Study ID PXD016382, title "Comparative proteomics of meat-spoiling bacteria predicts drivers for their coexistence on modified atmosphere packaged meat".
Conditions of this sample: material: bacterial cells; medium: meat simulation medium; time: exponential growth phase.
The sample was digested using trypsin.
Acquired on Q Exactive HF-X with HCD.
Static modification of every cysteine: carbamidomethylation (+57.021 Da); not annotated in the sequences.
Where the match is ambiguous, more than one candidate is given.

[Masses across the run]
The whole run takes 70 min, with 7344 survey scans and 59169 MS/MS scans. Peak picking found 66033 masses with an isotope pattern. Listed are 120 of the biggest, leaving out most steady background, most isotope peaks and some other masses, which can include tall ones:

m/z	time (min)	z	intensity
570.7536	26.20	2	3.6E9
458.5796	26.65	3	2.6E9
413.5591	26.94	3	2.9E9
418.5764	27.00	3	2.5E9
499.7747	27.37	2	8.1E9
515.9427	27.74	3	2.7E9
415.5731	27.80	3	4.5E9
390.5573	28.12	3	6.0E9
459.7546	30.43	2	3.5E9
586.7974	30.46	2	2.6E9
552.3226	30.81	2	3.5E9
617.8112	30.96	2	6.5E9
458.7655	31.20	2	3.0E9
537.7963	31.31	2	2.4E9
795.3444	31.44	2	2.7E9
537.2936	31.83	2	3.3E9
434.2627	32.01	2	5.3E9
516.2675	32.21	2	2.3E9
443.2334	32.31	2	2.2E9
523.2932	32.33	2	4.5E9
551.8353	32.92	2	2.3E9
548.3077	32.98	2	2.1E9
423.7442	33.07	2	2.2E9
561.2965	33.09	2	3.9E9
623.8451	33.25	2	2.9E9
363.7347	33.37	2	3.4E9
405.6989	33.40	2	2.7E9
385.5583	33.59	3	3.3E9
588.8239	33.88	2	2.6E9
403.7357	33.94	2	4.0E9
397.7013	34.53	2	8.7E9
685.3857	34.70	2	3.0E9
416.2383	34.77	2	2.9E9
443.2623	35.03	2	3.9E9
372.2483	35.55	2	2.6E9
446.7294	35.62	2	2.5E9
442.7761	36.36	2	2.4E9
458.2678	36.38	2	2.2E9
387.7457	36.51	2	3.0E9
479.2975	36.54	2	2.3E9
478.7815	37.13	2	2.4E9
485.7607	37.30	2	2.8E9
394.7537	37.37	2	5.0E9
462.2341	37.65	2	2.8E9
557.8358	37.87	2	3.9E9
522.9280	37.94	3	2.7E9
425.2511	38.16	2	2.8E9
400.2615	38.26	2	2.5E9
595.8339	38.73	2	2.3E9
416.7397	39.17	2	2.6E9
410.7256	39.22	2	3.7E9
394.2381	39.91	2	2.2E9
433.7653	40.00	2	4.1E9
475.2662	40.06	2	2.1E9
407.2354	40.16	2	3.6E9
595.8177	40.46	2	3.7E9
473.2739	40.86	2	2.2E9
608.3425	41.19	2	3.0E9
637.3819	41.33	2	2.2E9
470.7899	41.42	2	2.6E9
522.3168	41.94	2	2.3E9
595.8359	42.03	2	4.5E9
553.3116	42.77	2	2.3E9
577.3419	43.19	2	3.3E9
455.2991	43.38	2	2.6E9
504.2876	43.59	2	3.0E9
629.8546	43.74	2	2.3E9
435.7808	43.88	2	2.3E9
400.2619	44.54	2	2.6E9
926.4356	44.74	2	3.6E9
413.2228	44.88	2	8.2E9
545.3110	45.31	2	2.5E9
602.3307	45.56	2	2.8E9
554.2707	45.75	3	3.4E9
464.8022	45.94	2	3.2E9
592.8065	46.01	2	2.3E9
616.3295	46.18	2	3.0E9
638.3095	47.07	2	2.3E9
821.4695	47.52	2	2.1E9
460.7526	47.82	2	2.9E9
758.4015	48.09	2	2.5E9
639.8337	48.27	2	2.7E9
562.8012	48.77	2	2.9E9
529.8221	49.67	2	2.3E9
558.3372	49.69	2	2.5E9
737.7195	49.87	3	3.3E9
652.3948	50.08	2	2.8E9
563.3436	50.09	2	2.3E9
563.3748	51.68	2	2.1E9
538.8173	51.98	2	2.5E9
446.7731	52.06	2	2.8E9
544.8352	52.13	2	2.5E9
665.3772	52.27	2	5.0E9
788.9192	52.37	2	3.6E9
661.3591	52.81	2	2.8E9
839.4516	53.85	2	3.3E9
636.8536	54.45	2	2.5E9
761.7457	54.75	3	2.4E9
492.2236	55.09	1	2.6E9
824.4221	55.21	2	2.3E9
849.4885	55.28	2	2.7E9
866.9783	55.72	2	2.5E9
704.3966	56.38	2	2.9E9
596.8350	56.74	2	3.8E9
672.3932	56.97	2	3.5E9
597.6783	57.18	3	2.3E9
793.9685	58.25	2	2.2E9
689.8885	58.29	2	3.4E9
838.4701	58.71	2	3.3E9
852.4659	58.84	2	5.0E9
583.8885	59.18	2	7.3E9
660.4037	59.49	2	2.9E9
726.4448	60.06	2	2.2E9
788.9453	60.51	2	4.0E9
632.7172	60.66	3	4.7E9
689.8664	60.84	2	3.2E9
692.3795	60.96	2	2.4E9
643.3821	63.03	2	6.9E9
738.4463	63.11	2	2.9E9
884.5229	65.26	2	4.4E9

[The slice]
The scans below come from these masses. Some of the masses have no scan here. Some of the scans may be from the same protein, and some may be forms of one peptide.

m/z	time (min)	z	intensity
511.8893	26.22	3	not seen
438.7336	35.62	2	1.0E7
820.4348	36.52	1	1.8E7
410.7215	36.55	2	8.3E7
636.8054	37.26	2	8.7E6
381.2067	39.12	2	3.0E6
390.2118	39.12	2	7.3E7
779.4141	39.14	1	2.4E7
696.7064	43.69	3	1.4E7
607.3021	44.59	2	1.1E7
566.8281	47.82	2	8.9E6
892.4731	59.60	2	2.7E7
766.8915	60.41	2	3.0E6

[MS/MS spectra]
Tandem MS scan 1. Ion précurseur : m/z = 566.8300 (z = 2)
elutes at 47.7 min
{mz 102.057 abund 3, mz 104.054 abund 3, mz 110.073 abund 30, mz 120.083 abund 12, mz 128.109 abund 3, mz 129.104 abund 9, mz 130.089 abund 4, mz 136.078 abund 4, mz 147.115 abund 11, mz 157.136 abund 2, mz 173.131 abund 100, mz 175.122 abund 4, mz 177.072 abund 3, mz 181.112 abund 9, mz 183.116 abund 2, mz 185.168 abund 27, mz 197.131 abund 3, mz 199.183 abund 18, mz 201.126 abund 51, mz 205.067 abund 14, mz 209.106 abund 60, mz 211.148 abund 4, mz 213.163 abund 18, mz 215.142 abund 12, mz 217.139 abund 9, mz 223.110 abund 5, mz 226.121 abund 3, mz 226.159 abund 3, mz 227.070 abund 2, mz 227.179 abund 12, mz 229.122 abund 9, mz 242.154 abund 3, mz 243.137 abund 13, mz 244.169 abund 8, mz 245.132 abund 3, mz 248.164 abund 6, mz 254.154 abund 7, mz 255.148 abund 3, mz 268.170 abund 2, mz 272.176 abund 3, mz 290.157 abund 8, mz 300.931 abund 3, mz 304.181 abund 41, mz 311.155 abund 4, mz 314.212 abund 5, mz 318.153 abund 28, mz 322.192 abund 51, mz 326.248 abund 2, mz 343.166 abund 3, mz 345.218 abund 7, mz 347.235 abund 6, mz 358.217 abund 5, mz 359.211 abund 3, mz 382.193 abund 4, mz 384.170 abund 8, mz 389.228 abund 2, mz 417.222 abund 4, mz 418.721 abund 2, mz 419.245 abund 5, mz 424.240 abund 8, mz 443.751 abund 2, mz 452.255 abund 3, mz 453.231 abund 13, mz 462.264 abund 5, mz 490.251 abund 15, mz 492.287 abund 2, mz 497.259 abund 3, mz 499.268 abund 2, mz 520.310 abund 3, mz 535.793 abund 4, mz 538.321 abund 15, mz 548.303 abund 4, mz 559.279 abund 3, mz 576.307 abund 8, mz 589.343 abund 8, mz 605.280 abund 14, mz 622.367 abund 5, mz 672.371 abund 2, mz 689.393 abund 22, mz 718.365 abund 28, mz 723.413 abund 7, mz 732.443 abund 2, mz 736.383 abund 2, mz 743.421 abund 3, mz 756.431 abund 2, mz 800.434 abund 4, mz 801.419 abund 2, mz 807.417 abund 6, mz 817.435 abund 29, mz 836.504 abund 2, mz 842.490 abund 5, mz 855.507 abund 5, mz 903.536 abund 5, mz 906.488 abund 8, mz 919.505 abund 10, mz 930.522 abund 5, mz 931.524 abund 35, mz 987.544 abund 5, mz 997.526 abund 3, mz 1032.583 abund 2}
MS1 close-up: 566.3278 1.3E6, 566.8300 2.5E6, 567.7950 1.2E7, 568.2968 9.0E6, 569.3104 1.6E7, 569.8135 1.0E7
Identified fragments: 147.115 is y1 +K, 248.164 is y2 +T, 345.218 is y3 +P, 492.287 is y4 +F, 589.343 is y5 +P, 736.383 is y6 +M[Oxidation], 807.417 is y7 +A, 906.488 is y8 +V, 227.179 is b2 +LL, 326.248 is b3 +V, 129.104 is y1-H2O, 130.089 is y1-NH3, 718.365 is y6-H2O, 743.421 is y7-CH4SO, 842.490 is y8-CH4SO, 199.183 is a2, 104.054 is immonium M, 120.083 is immonium F
Interpretation: LLVAM[Oxidation]PFPTK
Reliability: high
Could also be: SILELNDVTK selected as M+1 [very low]
Probably co-isolated: M[Oxidation]GLVLDMSPR, charge 2, m/z 567.80; its peaks: 175.122 is y1, 205.067 is b2, 272.176 is y2, 318.153 is b3, 359.211 is y3, 417.222 is b4, 490.251 is y4, 605.280 is y5, 817.435 is y7, 930.522 is y8, 987.544 is y9

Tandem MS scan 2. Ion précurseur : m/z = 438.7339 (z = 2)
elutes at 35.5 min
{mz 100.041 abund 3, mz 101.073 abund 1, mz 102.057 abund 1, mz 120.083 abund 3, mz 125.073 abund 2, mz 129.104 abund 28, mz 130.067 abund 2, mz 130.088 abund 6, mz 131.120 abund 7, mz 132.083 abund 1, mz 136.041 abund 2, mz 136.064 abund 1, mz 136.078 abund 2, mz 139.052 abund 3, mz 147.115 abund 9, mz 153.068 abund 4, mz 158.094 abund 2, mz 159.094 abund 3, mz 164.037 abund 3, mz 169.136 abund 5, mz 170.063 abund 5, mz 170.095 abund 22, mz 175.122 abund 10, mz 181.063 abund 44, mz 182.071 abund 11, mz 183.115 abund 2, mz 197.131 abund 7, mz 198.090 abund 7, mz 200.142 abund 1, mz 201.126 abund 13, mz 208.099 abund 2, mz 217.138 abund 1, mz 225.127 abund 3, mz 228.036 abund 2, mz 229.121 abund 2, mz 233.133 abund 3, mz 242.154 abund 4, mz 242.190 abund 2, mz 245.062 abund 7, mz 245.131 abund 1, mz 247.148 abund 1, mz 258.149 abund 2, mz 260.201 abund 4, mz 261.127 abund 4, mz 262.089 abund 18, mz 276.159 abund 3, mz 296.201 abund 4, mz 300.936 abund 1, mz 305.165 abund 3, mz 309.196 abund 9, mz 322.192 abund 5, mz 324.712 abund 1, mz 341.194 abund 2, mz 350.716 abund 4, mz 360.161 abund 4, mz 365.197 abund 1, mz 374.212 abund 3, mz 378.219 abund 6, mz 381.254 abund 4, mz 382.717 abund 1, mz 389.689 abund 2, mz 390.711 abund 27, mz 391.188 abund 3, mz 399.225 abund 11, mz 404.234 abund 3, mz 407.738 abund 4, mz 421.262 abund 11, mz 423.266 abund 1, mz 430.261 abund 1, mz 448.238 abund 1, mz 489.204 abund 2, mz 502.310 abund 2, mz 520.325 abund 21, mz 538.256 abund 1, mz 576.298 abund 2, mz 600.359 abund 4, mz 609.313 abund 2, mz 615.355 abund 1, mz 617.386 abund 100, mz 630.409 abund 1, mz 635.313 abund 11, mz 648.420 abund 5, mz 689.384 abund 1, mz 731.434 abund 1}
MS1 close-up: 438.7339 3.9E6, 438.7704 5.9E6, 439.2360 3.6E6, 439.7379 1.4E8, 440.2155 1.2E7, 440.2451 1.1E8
Identified fragments: 147.115 is y1 +K, 276.159 is y2 +E, 391.188 is y3 +D, 538.256 is y4 +F, 635.313 is y5 +P, 242.154 is b2 +LQ, 129.104 is y1-H2O, 130.088 is y1-NH3, 258.149 is y2-H2O, 225.127 is b2-NH3, 101.073 is immonium Q, 102.057 is immonium E, 120.083 is immonium F
Interpretation: LQPFDEK
Reliability: high

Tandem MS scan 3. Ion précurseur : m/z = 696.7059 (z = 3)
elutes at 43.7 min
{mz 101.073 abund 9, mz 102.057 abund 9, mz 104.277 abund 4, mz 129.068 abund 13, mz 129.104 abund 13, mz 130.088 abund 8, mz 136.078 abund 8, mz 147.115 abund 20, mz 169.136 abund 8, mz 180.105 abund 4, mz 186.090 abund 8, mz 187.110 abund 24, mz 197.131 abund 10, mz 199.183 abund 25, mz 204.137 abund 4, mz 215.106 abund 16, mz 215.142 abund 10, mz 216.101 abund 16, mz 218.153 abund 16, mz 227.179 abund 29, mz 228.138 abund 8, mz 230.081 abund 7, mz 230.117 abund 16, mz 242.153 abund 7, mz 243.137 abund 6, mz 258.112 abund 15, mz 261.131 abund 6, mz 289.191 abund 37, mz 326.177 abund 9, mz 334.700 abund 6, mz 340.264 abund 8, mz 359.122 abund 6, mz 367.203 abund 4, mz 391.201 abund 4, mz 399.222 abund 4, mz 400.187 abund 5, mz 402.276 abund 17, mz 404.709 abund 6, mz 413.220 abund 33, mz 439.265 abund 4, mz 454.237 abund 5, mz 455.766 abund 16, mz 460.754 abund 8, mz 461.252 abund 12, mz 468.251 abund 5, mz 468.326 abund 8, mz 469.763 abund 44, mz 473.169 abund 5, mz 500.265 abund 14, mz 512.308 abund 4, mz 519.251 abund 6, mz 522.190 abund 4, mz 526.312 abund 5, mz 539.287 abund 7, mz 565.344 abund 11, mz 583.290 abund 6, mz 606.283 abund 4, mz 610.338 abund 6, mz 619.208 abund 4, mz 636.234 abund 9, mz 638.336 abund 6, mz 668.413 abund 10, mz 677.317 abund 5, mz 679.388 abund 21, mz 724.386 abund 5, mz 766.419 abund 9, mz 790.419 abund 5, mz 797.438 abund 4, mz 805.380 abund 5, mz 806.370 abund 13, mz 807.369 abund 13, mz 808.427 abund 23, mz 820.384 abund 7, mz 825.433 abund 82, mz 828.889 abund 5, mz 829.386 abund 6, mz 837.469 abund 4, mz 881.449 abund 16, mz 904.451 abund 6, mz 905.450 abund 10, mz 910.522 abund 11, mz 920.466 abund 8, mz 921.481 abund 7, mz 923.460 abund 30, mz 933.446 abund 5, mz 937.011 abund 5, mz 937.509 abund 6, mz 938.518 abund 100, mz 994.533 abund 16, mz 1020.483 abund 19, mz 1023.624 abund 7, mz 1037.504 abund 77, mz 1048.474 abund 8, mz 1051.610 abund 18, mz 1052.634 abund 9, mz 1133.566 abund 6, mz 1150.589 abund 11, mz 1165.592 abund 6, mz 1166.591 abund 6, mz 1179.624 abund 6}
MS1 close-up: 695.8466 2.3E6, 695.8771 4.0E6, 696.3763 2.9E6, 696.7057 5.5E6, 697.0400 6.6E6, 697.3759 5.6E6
Identified fragments: 147.115 is y1 +K, 218.153 is y2 +A, 289.191 is y3 +A, 402.276 is y4 +I, 565.344 is y5 +Y, 679.388 is y6 +N, 808.427 is y7 +E, 923.460 is y8 +D, 1037.504 is y9 +N, 519.251 is y9²⁺, 1150.589 is y10 +I, 937.011 is y16²⁺, 216.101 is b2 +TN, 500.265 is b4 +QR, 825.433 is b7 +PVE, 413.220 is b7²⁺, 938.518 is b8 +L, 469.763 is b8²⁺, 1051.610 is b9 +I, 129.104 is y1-H2O, 130.088 is y1-NH3, 790.419 is y7-H2O, 905.450 is y8-H2O, 1020.483 is y9-NH3, 1133.566 is y10-NH3, 404.709 is b7-NH3²⁺, 460.754 is b8-H2O²⁺, 461.252 is b8-NH3²⁺, 797.438 is a7, 910.522 is a8, 169.136 is internal PV-CO, 197.131 is internal PV, 199.183 is internal LI-CO, 215.142 is internal EL-CO, 227.179 is internal LI, 228.138 is internal IN, 230.081 is internal ND, 243.137 is internal EL, 326.177 is internal PVE, 359.122 is internal NDE, 391.201 is internal NYI, 439.265 is internal PVEL, 473.169 is internal NDEN, 522.190 is internal DENY, 101.073 is immonium Q, 102.057 is immonium E, 136.078 is immonium Y, 937.509 is y16²⁺ iso1
Interpretation: TNQRPVELINDENYIAAK
Reliability: very high
Probably co-isolated: DVGQLDGGIATYGK, charge 2, m/z 697.36; its peaks: 204.137 is y2, 215.106 is b2, 367.203 is y3, 400.187 is b4, 468.251 is y4, 539.287 is y5, 766.419 is y8, 881.449 is y9, 994.533 is y10, 1179.624 is y12

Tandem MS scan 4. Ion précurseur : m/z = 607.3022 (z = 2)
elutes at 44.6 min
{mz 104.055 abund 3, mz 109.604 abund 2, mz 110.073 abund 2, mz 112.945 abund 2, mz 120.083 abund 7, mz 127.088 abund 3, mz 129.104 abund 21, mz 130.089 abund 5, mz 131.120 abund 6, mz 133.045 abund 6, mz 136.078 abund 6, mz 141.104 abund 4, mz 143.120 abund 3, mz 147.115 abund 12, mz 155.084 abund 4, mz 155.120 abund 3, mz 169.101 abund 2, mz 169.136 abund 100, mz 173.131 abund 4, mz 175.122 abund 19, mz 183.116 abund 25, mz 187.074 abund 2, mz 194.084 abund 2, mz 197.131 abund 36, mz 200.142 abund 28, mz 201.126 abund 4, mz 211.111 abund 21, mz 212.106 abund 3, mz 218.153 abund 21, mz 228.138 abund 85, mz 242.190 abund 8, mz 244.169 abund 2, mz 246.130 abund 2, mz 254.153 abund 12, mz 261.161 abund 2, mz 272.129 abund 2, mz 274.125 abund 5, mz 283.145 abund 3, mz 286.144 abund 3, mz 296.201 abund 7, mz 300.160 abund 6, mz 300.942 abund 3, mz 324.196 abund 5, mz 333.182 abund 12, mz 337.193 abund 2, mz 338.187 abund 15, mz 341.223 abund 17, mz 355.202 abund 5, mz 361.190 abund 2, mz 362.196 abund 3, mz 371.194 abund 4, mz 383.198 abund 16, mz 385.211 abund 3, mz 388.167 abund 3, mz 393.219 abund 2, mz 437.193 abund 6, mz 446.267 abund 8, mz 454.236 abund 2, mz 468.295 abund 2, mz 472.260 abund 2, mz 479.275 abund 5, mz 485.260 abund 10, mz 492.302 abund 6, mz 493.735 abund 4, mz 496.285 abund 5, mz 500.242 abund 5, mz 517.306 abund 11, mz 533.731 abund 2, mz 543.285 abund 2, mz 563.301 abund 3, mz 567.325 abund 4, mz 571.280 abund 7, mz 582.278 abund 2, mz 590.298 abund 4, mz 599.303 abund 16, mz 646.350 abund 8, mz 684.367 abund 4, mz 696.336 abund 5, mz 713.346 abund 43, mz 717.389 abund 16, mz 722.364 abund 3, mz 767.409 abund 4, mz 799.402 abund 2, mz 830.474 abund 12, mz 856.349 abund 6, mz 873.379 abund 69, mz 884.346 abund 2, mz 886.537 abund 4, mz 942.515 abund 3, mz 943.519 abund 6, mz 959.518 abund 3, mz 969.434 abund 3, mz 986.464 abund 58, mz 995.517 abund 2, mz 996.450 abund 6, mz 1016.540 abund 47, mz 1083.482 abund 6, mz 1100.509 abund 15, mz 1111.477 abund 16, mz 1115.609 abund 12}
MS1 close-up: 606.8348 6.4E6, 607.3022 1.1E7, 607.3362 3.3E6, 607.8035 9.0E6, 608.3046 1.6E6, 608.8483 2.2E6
Identified fragments: 175.122 is y1 +R, 338.187 is y2 +Y, 485.260 is y3 +F, 599.303 is y4 +N, 713.346 is y5 +N, 873.379 is y6 +C, 437.193 is y6²⁺, 986.464 is y7 +L, 493.735 is y7²⁺, 1100.509 is y8 +N, 228.138 is b2 +LN, 341.223 is b3 +L, 582.278 is y4-NH3, 856.349 is y6-NH3, 969.434 is y7-NH3, 1083.482 is y8-NH3, 211.111 is b2-NH3, 324.196 is b3-NH3, 200.142 is a2, 246.130 is internal LC-CO, 274.125 is internal LC, 388.167 is internal NLC, 120.083 is immonium F, 133.045 is immonium C(cam), 136.078 is immonium Y
Interpretation: LNLCNNFYR
Reliability: very high

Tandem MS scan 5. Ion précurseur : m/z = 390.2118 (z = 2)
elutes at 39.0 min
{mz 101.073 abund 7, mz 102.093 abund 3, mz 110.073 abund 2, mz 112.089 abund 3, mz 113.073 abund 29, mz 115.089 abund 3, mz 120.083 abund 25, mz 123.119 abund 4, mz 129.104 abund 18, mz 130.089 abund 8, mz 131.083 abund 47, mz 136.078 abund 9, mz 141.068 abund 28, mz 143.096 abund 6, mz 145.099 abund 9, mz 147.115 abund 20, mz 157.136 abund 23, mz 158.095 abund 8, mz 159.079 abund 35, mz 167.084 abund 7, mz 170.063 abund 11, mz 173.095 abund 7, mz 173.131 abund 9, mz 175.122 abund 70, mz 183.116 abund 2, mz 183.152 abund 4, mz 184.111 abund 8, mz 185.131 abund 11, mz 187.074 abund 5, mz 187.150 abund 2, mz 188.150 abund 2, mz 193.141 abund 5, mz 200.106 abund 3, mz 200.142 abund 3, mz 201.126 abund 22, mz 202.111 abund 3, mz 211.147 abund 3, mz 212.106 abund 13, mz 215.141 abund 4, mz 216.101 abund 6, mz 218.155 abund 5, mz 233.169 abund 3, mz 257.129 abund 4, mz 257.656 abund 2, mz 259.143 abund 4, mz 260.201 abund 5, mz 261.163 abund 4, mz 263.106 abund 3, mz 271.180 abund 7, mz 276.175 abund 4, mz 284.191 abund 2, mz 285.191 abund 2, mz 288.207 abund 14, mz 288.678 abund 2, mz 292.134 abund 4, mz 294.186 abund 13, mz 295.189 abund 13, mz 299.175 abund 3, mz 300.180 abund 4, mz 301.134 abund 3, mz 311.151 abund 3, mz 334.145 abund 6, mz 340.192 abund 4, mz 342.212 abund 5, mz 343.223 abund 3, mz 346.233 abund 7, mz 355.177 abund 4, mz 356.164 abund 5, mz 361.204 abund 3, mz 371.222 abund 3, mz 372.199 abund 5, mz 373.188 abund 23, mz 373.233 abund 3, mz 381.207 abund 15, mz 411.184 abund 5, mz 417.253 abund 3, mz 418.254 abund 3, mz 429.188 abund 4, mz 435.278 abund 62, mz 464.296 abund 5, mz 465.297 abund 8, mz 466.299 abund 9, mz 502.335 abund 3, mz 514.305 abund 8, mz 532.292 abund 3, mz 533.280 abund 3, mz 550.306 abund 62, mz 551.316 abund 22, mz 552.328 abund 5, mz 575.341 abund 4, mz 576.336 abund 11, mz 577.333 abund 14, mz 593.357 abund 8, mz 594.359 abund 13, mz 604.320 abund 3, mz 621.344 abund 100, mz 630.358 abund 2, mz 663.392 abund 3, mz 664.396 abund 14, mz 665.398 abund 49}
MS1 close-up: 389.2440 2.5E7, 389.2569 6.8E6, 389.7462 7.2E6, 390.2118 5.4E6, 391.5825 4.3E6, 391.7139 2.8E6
Identified fragments: 175.122 is y1 +R, 288.207 is y2 +L, 435.278 is y3 +F, 550.306 is y4 +D, 621.344 is y5 +A, 159.079 is b2 +GT, 158.095 is y1-NH3, 271.180 is y2-NH3, 418.254 is y3-NH3, 532.292 is y4-H2O, 533.280 is y4-NH3, 604.320 is y5-NH3, 141.068 is b2-H2O, 212.106 is b3-H2O, 131.083 is a2, 381.207 is p-H2O²⁺, 145.099 is internal TA-CO, 173.095 is internal TA, 187.074 is internal AD, 233.169 is internal FL-CO, 261.163 is internal FL, 263.106 is internal DF, 334.145 is internal ADF, 112.089 is immonium R-NH3, 120.083 is immonium F
Interpretation: GTADFLR
Reliability: very high

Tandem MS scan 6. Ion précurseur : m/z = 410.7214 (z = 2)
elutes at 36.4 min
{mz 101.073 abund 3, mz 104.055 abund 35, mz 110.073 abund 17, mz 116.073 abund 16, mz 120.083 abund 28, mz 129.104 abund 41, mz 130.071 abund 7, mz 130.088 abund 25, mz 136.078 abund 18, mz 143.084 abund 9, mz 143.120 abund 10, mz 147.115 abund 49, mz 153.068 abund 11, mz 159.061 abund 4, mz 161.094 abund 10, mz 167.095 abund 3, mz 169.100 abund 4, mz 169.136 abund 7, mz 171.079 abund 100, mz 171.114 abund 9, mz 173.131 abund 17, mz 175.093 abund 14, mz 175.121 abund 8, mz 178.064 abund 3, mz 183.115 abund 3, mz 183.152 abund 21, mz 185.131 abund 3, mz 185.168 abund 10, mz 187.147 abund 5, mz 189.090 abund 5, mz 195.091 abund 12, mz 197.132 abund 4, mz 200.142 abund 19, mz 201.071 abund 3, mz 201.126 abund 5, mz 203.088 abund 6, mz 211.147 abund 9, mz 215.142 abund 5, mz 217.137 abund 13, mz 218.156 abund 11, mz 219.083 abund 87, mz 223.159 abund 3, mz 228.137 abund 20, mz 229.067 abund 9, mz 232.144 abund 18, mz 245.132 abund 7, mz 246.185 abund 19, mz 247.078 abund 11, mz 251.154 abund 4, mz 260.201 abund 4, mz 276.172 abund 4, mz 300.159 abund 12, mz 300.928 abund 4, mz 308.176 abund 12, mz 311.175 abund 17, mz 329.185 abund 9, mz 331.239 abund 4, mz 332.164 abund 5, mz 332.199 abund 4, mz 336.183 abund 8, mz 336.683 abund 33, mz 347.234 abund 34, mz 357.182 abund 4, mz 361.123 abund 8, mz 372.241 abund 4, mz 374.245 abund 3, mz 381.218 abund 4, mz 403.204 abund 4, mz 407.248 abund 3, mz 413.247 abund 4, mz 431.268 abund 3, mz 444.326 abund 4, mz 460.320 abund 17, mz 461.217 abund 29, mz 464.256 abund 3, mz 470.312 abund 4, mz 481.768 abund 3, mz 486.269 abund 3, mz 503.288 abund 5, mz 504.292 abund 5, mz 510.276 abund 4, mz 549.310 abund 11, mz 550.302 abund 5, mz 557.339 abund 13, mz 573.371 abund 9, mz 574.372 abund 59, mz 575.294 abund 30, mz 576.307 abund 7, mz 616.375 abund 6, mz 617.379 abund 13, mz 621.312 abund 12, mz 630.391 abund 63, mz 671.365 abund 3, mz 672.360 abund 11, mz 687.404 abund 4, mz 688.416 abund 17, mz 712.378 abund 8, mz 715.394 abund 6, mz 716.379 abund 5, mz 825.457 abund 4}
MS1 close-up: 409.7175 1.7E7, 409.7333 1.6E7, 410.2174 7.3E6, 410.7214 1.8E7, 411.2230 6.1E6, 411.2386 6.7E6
Identified fragments: 147.115 is y1 +K, 246.185 is y2 +V, 347.234 is y3 +T, 460.320 is y4 +I, 247.078 is b2 +DM, 361.123 is b3 +N, 129.104 is y1-H2O, 130.088 is y1-NH3, 557.339 is y5-NH3, 229.067 is b2-H2O, 219.083 is a2, 311.175 is internal NIT-H2O, 329.185 is internal NIT, 104.055 is immonium M
Interpretation: DMNITVK
Reliability: high

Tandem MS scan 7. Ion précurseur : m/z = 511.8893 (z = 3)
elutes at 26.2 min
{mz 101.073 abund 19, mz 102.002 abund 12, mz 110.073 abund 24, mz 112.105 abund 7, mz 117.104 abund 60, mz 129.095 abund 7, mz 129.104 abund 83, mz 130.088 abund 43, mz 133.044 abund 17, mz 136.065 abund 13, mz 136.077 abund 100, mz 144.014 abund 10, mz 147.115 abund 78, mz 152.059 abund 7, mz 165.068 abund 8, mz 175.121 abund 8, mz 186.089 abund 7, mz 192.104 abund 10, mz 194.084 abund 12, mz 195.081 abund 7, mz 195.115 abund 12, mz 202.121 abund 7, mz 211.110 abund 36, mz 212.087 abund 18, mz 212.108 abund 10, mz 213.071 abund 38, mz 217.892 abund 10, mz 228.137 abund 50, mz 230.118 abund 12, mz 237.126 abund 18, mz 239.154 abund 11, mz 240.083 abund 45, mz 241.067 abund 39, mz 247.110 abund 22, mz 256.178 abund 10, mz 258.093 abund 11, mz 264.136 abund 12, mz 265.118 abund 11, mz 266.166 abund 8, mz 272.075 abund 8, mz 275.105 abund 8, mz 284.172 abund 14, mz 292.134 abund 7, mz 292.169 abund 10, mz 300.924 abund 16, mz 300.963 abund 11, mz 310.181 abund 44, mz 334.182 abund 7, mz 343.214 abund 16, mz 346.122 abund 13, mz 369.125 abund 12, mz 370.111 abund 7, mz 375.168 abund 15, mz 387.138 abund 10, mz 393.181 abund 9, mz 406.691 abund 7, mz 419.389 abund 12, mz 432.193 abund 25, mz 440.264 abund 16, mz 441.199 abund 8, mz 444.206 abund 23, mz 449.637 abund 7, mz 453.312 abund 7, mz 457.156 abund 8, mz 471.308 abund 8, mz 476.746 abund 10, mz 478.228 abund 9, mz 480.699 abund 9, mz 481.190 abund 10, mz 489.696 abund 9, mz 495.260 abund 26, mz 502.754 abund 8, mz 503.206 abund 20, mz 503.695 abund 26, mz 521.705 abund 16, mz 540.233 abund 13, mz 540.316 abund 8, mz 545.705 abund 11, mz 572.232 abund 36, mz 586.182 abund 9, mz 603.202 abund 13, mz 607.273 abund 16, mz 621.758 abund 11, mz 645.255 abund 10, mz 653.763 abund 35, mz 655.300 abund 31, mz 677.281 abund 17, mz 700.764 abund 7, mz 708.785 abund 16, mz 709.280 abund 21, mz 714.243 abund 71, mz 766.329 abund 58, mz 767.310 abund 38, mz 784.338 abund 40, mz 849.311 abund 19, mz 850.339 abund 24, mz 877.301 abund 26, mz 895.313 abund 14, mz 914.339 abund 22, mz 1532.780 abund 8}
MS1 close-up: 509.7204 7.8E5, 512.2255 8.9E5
Identified fragments: 147.115 is y1 +K, 284.172 is y2 +H, 444.206 is y3 +C, 607.273 is y4 +Y, 767.310 is y5 +C, 914.339 is y6 +M[Oxidation], 521.705 is y7²⁺ +Q, 572.232 is y8²⁺ +T, 653.763 is y9²⁺ +Y, 228.137 is b2 +VQ, 129.104 is y1-H2O, 130.088 is y1-NH3, 266.166 is y2-H2O, 850.339 is y6-CH4SO, 540.233 is y8-CH4SO²⁺, 645.255 is y9-NH3²⁺, 708.785 is y10-H2O²⁺, 709.280 is y10-NH3²⁺, 211.110 is b2-NH3, 375.168 is internal QYT-H2O, 393.181 is internal QYT, 101.073 is immonium Q, 110.073 is immonium H, 133.044 is immonium C(cam), 136.077 is immonium Y
Interpretation: VQYTQM[Oxidation]CYCHK
Reliability: very high

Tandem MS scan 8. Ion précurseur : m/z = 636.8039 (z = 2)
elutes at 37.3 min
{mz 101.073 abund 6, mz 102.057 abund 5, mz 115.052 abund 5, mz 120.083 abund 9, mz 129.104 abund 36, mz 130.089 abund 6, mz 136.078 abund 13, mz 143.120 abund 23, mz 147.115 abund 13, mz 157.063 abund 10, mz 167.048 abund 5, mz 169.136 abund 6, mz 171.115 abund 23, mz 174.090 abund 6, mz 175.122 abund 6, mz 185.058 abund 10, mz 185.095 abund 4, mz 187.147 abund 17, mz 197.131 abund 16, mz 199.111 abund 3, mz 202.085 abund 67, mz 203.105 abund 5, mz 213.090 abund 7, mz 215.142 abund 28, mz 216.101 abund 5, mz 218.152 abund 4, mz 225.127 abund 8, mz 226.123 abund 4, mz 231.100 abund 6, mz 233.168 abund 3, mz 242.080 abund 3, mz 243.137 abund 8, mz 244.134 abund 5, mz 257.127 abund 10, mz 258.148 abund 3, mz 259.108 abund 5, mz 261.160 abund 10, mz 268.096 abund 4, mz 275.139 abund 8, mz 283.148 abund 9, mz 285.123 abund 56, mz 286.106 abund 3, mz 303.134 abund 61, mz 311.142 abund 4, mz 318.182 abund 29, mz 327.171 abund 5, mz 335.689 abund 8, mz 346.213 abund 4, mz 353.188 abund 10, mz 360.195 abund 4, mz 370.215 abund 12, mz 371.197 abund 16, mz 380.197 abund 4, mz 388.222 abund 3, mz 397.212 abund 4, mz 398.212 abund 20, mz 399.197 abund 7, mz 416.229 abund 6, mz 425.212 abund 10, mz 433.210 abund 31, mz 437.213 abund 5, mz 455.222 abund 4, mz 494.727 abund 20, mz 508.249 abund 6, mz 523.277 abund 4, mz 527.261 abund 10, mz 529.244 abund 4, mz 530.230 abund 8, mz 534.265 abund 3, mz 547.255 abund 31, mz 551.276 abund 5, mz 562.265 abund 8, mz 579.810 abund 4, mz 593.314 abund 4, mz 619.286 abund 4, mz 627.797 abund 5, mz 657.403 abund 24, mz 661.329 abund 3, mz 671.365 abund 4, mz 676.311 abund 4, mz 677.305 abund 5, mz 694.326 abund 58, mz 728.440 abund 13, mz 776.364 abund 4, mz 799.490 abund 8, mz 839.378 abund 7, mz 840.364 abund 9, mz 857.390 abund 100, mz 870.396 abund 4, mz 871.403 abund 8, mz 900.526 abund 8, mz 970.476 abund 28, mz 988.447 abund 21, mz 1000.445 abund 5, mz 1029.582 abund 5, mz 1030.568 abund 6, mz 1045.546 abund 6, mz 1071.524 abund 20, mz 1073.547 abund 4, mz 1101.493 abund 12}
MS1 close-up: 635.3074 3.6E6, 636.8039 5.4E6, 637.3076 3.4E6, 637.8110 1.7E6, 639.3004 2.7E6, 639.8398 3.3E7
Identified fragments: 147.115 is y1 +K, 261.160 is y2 +N, 318.182 is y3 +G, 433.210 is y4 +N[Deamidated], 547.255 is y5 +N, 694.326 is y6 +F, 857.390 is y7 +Y, 970.476 is y8 +L, 1071.524 is y9 +T, 202.085 is b2 +SN, 303.134 is b3 +T, 129.104 is y1-H2O, 130.089 is y1-NH3, 244.134 is y2-NH3, 530.230 is y5-NH3, 677.305 is y6-NH3, 840.364 is y7-NH3, 527.261 is y9-H2O²⁺, 185.058 is b2-NH3, 285.123 is b3-H2O, 286.106 is b3-NH3, 398.212 is b4-H2O, 399.197 is b4-NH3, 562.265 is b5-NH3, 174.090 is a2, 275.139 is a3, 627.797 is p-H2O²⁺, 187.147 is internal TL-CO, 197.131 is internal TL-H2O, 215.142 is internal TL, 216.101 is internal NT, 283.148 is internal YF-CO, 311.142 is internal YF, 120.083 is immonium F, 136.078 is immonium Y
Interpretation: SNTLYFNN[Deamidated]GNK
Reliability: very high

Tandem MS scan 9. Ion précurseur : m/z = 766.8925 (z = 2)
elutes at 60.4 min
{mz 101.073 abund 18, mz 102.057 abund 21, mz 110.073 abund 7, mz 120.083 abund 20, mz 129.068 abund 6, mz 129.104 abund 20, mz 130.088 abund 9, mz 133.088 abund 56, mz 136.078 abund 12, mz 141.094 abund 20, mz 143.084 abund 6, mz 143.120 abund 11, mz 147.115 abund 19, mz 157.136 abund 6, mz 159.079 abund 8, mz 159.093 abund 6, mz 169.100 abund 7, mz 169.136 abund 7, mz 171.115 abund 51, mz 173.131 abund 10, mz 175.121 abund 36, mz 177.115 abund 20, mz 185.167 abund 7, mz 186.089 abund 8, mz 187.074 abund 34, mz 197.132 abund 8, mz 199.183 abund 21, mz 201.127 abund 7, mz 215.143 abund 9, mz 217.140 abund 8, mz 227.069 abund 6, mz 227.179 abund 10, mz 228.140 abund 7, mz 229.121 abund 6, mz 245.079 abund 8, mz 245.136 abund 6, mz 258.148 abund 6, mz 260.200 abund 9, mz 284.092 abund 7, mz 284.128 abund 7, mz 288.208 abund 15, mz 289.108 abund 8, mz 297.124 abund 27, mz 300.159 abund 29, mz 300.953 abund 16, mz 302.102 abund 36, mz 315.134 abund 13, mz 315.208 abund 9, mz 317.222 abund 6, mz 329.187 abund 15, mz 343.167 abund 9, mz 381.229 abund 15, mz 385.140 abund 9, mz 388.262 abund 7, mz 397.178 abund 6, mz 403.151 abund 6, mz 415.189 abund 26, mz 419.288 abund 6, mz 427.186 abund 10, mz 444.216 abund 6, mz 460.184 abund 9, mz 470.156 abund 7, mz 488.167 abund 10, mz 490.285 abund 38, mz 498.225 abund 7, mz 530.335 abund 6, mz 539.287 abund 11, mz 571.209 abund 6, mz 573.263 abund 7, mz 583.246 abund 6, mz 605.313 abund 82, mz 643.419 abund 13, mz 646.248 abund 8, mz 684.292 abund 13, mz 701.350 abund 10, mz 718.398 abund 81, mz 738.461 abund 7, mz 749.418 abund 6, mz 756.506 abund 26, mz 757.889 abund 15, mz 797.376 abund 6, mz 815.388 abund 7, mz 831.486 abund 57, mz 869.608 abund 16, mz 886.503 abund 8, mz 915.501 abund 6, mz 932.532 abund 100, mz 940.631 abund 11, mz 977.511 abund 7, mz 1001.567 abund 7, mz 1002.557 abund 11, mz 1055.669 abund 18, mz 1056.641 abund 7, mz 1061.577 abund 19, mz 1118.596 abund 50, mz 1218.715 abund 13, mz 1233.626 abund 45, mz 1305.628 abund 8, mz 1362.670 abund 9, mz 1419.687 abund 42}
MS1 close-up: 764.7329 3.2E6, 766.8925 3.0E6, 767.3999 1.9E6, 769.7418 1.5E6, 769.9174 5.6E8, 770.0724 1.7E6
Identified fragments: 175.121 is y1 +R, 288.208 is y2 +I, 490.285 is y3 +W[Oxidation], 605.313 is y4 +D, 718.398 is y5 +I, 831.486 is y6 +L, 932.532 is y7 +T, 1061.577 is y8 +E, 1118.596 is y9 +G, 1233.626 is y10 +D, 1362.670 is y11 +E, 1419.687 is y12 +G, 171.115 is b2 +IG, 300.159 is b3 +E, 415.189 is b4 +D, 815.388 is b8, 915.501 is y7-NH3, 701.350 is y12-H2O²⁺, 397.178 is b4-H2O, 583.246 is b6-H2O, 684.292 is b7-H2O, 797.376 is b8-H2O, 143.120 is a2, 757.889 is p-H2O²⁺, 159.079 is internal GE-CO, 187.074 is internal GE, 197.132 is internal TL-H2O, 199.183 is internal LI-CO, 201.127 is internal ID-CO, 215.143 is internal TL, 227.069 is internal ED-H2O, 227.179 is internal LI, 229.121 is internal ID, 245.079 is internal ED, 284.092 is internal GED-H2O, 302.102 is internal GED, 403.151 is internal DGET, 102.057 is immonium E, 159.093 is immonium W
Interpretation: IGEDGETLIDW[Oxidation]IR
Reliability: high

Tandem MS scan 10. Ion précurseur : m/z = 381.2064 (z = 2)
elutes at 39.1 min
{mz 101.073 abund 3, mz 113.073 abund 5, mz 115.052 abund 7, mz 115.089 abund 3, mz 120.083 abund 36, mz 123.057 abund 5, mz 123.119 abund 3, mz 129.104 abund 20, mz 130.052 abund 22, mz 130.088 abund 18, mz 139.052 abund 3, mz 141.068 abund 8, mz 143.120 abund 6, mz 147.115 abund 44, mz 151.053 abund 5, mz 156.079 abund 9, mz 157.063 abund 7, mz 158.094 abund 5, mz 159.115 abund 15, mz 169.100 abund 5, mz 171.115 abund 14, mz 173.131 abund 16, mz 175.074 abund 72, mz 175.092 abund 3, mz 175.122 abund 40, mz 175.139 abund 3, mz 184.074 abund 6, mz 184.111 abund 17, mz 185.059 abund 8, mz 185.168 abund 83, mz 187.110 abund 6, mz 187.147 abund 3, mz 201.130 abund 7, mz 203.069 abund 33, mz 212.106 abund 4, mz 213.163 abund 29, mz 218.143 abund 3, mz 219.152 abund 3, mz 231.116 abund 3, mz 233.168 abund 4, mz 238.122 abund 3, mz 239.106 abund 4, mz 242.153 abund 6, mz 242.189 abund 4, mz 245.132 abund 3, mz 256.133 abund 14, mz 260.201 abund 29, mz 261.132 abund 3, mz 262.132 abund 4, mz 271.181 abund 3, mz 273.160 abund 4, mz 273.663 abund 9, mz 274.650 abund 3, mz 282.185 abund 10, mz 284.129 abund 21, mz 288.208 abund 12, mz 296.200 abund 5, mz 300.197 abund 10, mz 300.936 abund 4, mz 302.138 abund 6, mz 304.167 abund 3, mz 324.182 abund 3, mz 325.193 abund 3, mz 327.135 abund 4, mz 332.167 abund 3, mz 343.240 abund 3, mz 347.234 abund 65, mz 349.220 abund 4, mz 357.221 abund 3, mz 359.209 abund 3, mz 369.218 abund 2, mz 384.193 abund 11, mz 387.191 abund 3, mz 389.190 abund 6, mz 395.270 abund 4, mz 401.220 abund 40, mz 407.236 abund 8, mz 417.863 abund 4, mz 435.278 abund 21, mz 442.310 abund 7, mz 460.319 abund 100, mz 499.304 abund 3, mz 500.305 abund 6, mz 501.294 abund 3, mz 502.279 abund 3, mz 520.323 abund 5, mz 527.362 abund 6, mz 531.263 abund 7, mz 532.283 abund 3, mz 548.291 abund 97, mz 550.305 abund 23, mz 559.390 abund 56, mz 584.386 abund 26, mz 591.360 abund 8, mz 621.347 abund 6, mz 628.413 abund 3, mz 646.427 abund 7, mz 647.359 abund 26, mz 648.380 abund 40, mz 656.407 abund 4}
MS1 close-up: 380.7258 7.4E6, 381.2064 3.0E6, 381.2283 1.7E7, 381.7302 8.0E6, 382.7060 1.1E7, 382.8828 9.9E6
Identified fragments: 175.122 is y1 +R, 288.208 is y2 +L, 435.278 is y3 +F, 550.305 is y4 +D, 621.347 is y5 +A, 141.068 is b2 +GT[Dehydrated], 212.106 is b3 +A, 327.135 is b4 +D, 158.094 is y1-NH3, 271.181 is y2-NH3, 123.057 is b2-H2O, 113.073 is a2, 184.111 is a3, 120.083 is immonium F
Interpretation: GT[Dehydrated]ADFLR
Reliability: low

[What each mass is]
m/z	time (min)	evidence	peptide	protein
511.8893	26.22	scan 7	VQYTQM[Oxidation]CYCHK	Uncharacterized protein (A0A1D2LG58)
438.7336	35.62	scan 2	LQPFDEK	LuxR family transcriptional regulator (A0A1D2L200)
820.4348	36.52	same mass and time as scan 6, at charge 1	DMNITVK	carB
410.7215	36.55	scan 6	DMNITVK	carB
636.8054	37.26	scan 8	SNTLYFNN[Deamidated]GNK	Uncharacterized protein (A0A1D2LG58)
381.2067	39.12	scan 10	GT[Dehydrated]ADFLR (only a guess)	carB, if the peptide is right
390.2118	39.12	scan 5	GTADFLR	carB
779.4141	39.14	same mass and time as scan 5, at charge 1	GTADFLR	carB
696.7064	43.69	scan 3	TNQRPVELINDENYIAAK	Uncharacterized protein (A0A1D2LG58)
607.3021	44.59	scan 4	LNLCNNFYR	LuxR family transcriptional regulator (A0A1D2L200)
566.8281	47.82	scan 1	LLVAM[Oxidation]PFPTK	Uncharacterized protein (A0A1D2LG58)
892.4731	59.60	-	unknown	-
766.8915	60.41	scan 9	IGEDGETLIDW[Oxidation]IR	carB

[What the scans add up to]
- Scans 1, 3, 7 and 8: 4 peptides of Uncharacterized protein (BTBSAS_70123, A0A1D2LG58). These scans cover residues 14-24, 29-46, 77-86 and 149-159 of its 218 residues.
- Scans 2 and 4: 2 peptides of LuxR family transcriptional regulator (BTBSAS_20084, A0A1D2L200). These scans cover residues 50-58 and 105-111 of its 119 residues.
- Scans 5, 6 and 9: 3 peptides of Carbamoyl phosphate synthase large chain (carB, A0A1D2LXX8). These scans cover residues 969-982 and 987-999 of its 1058 residues. Scan 10 may belong here too.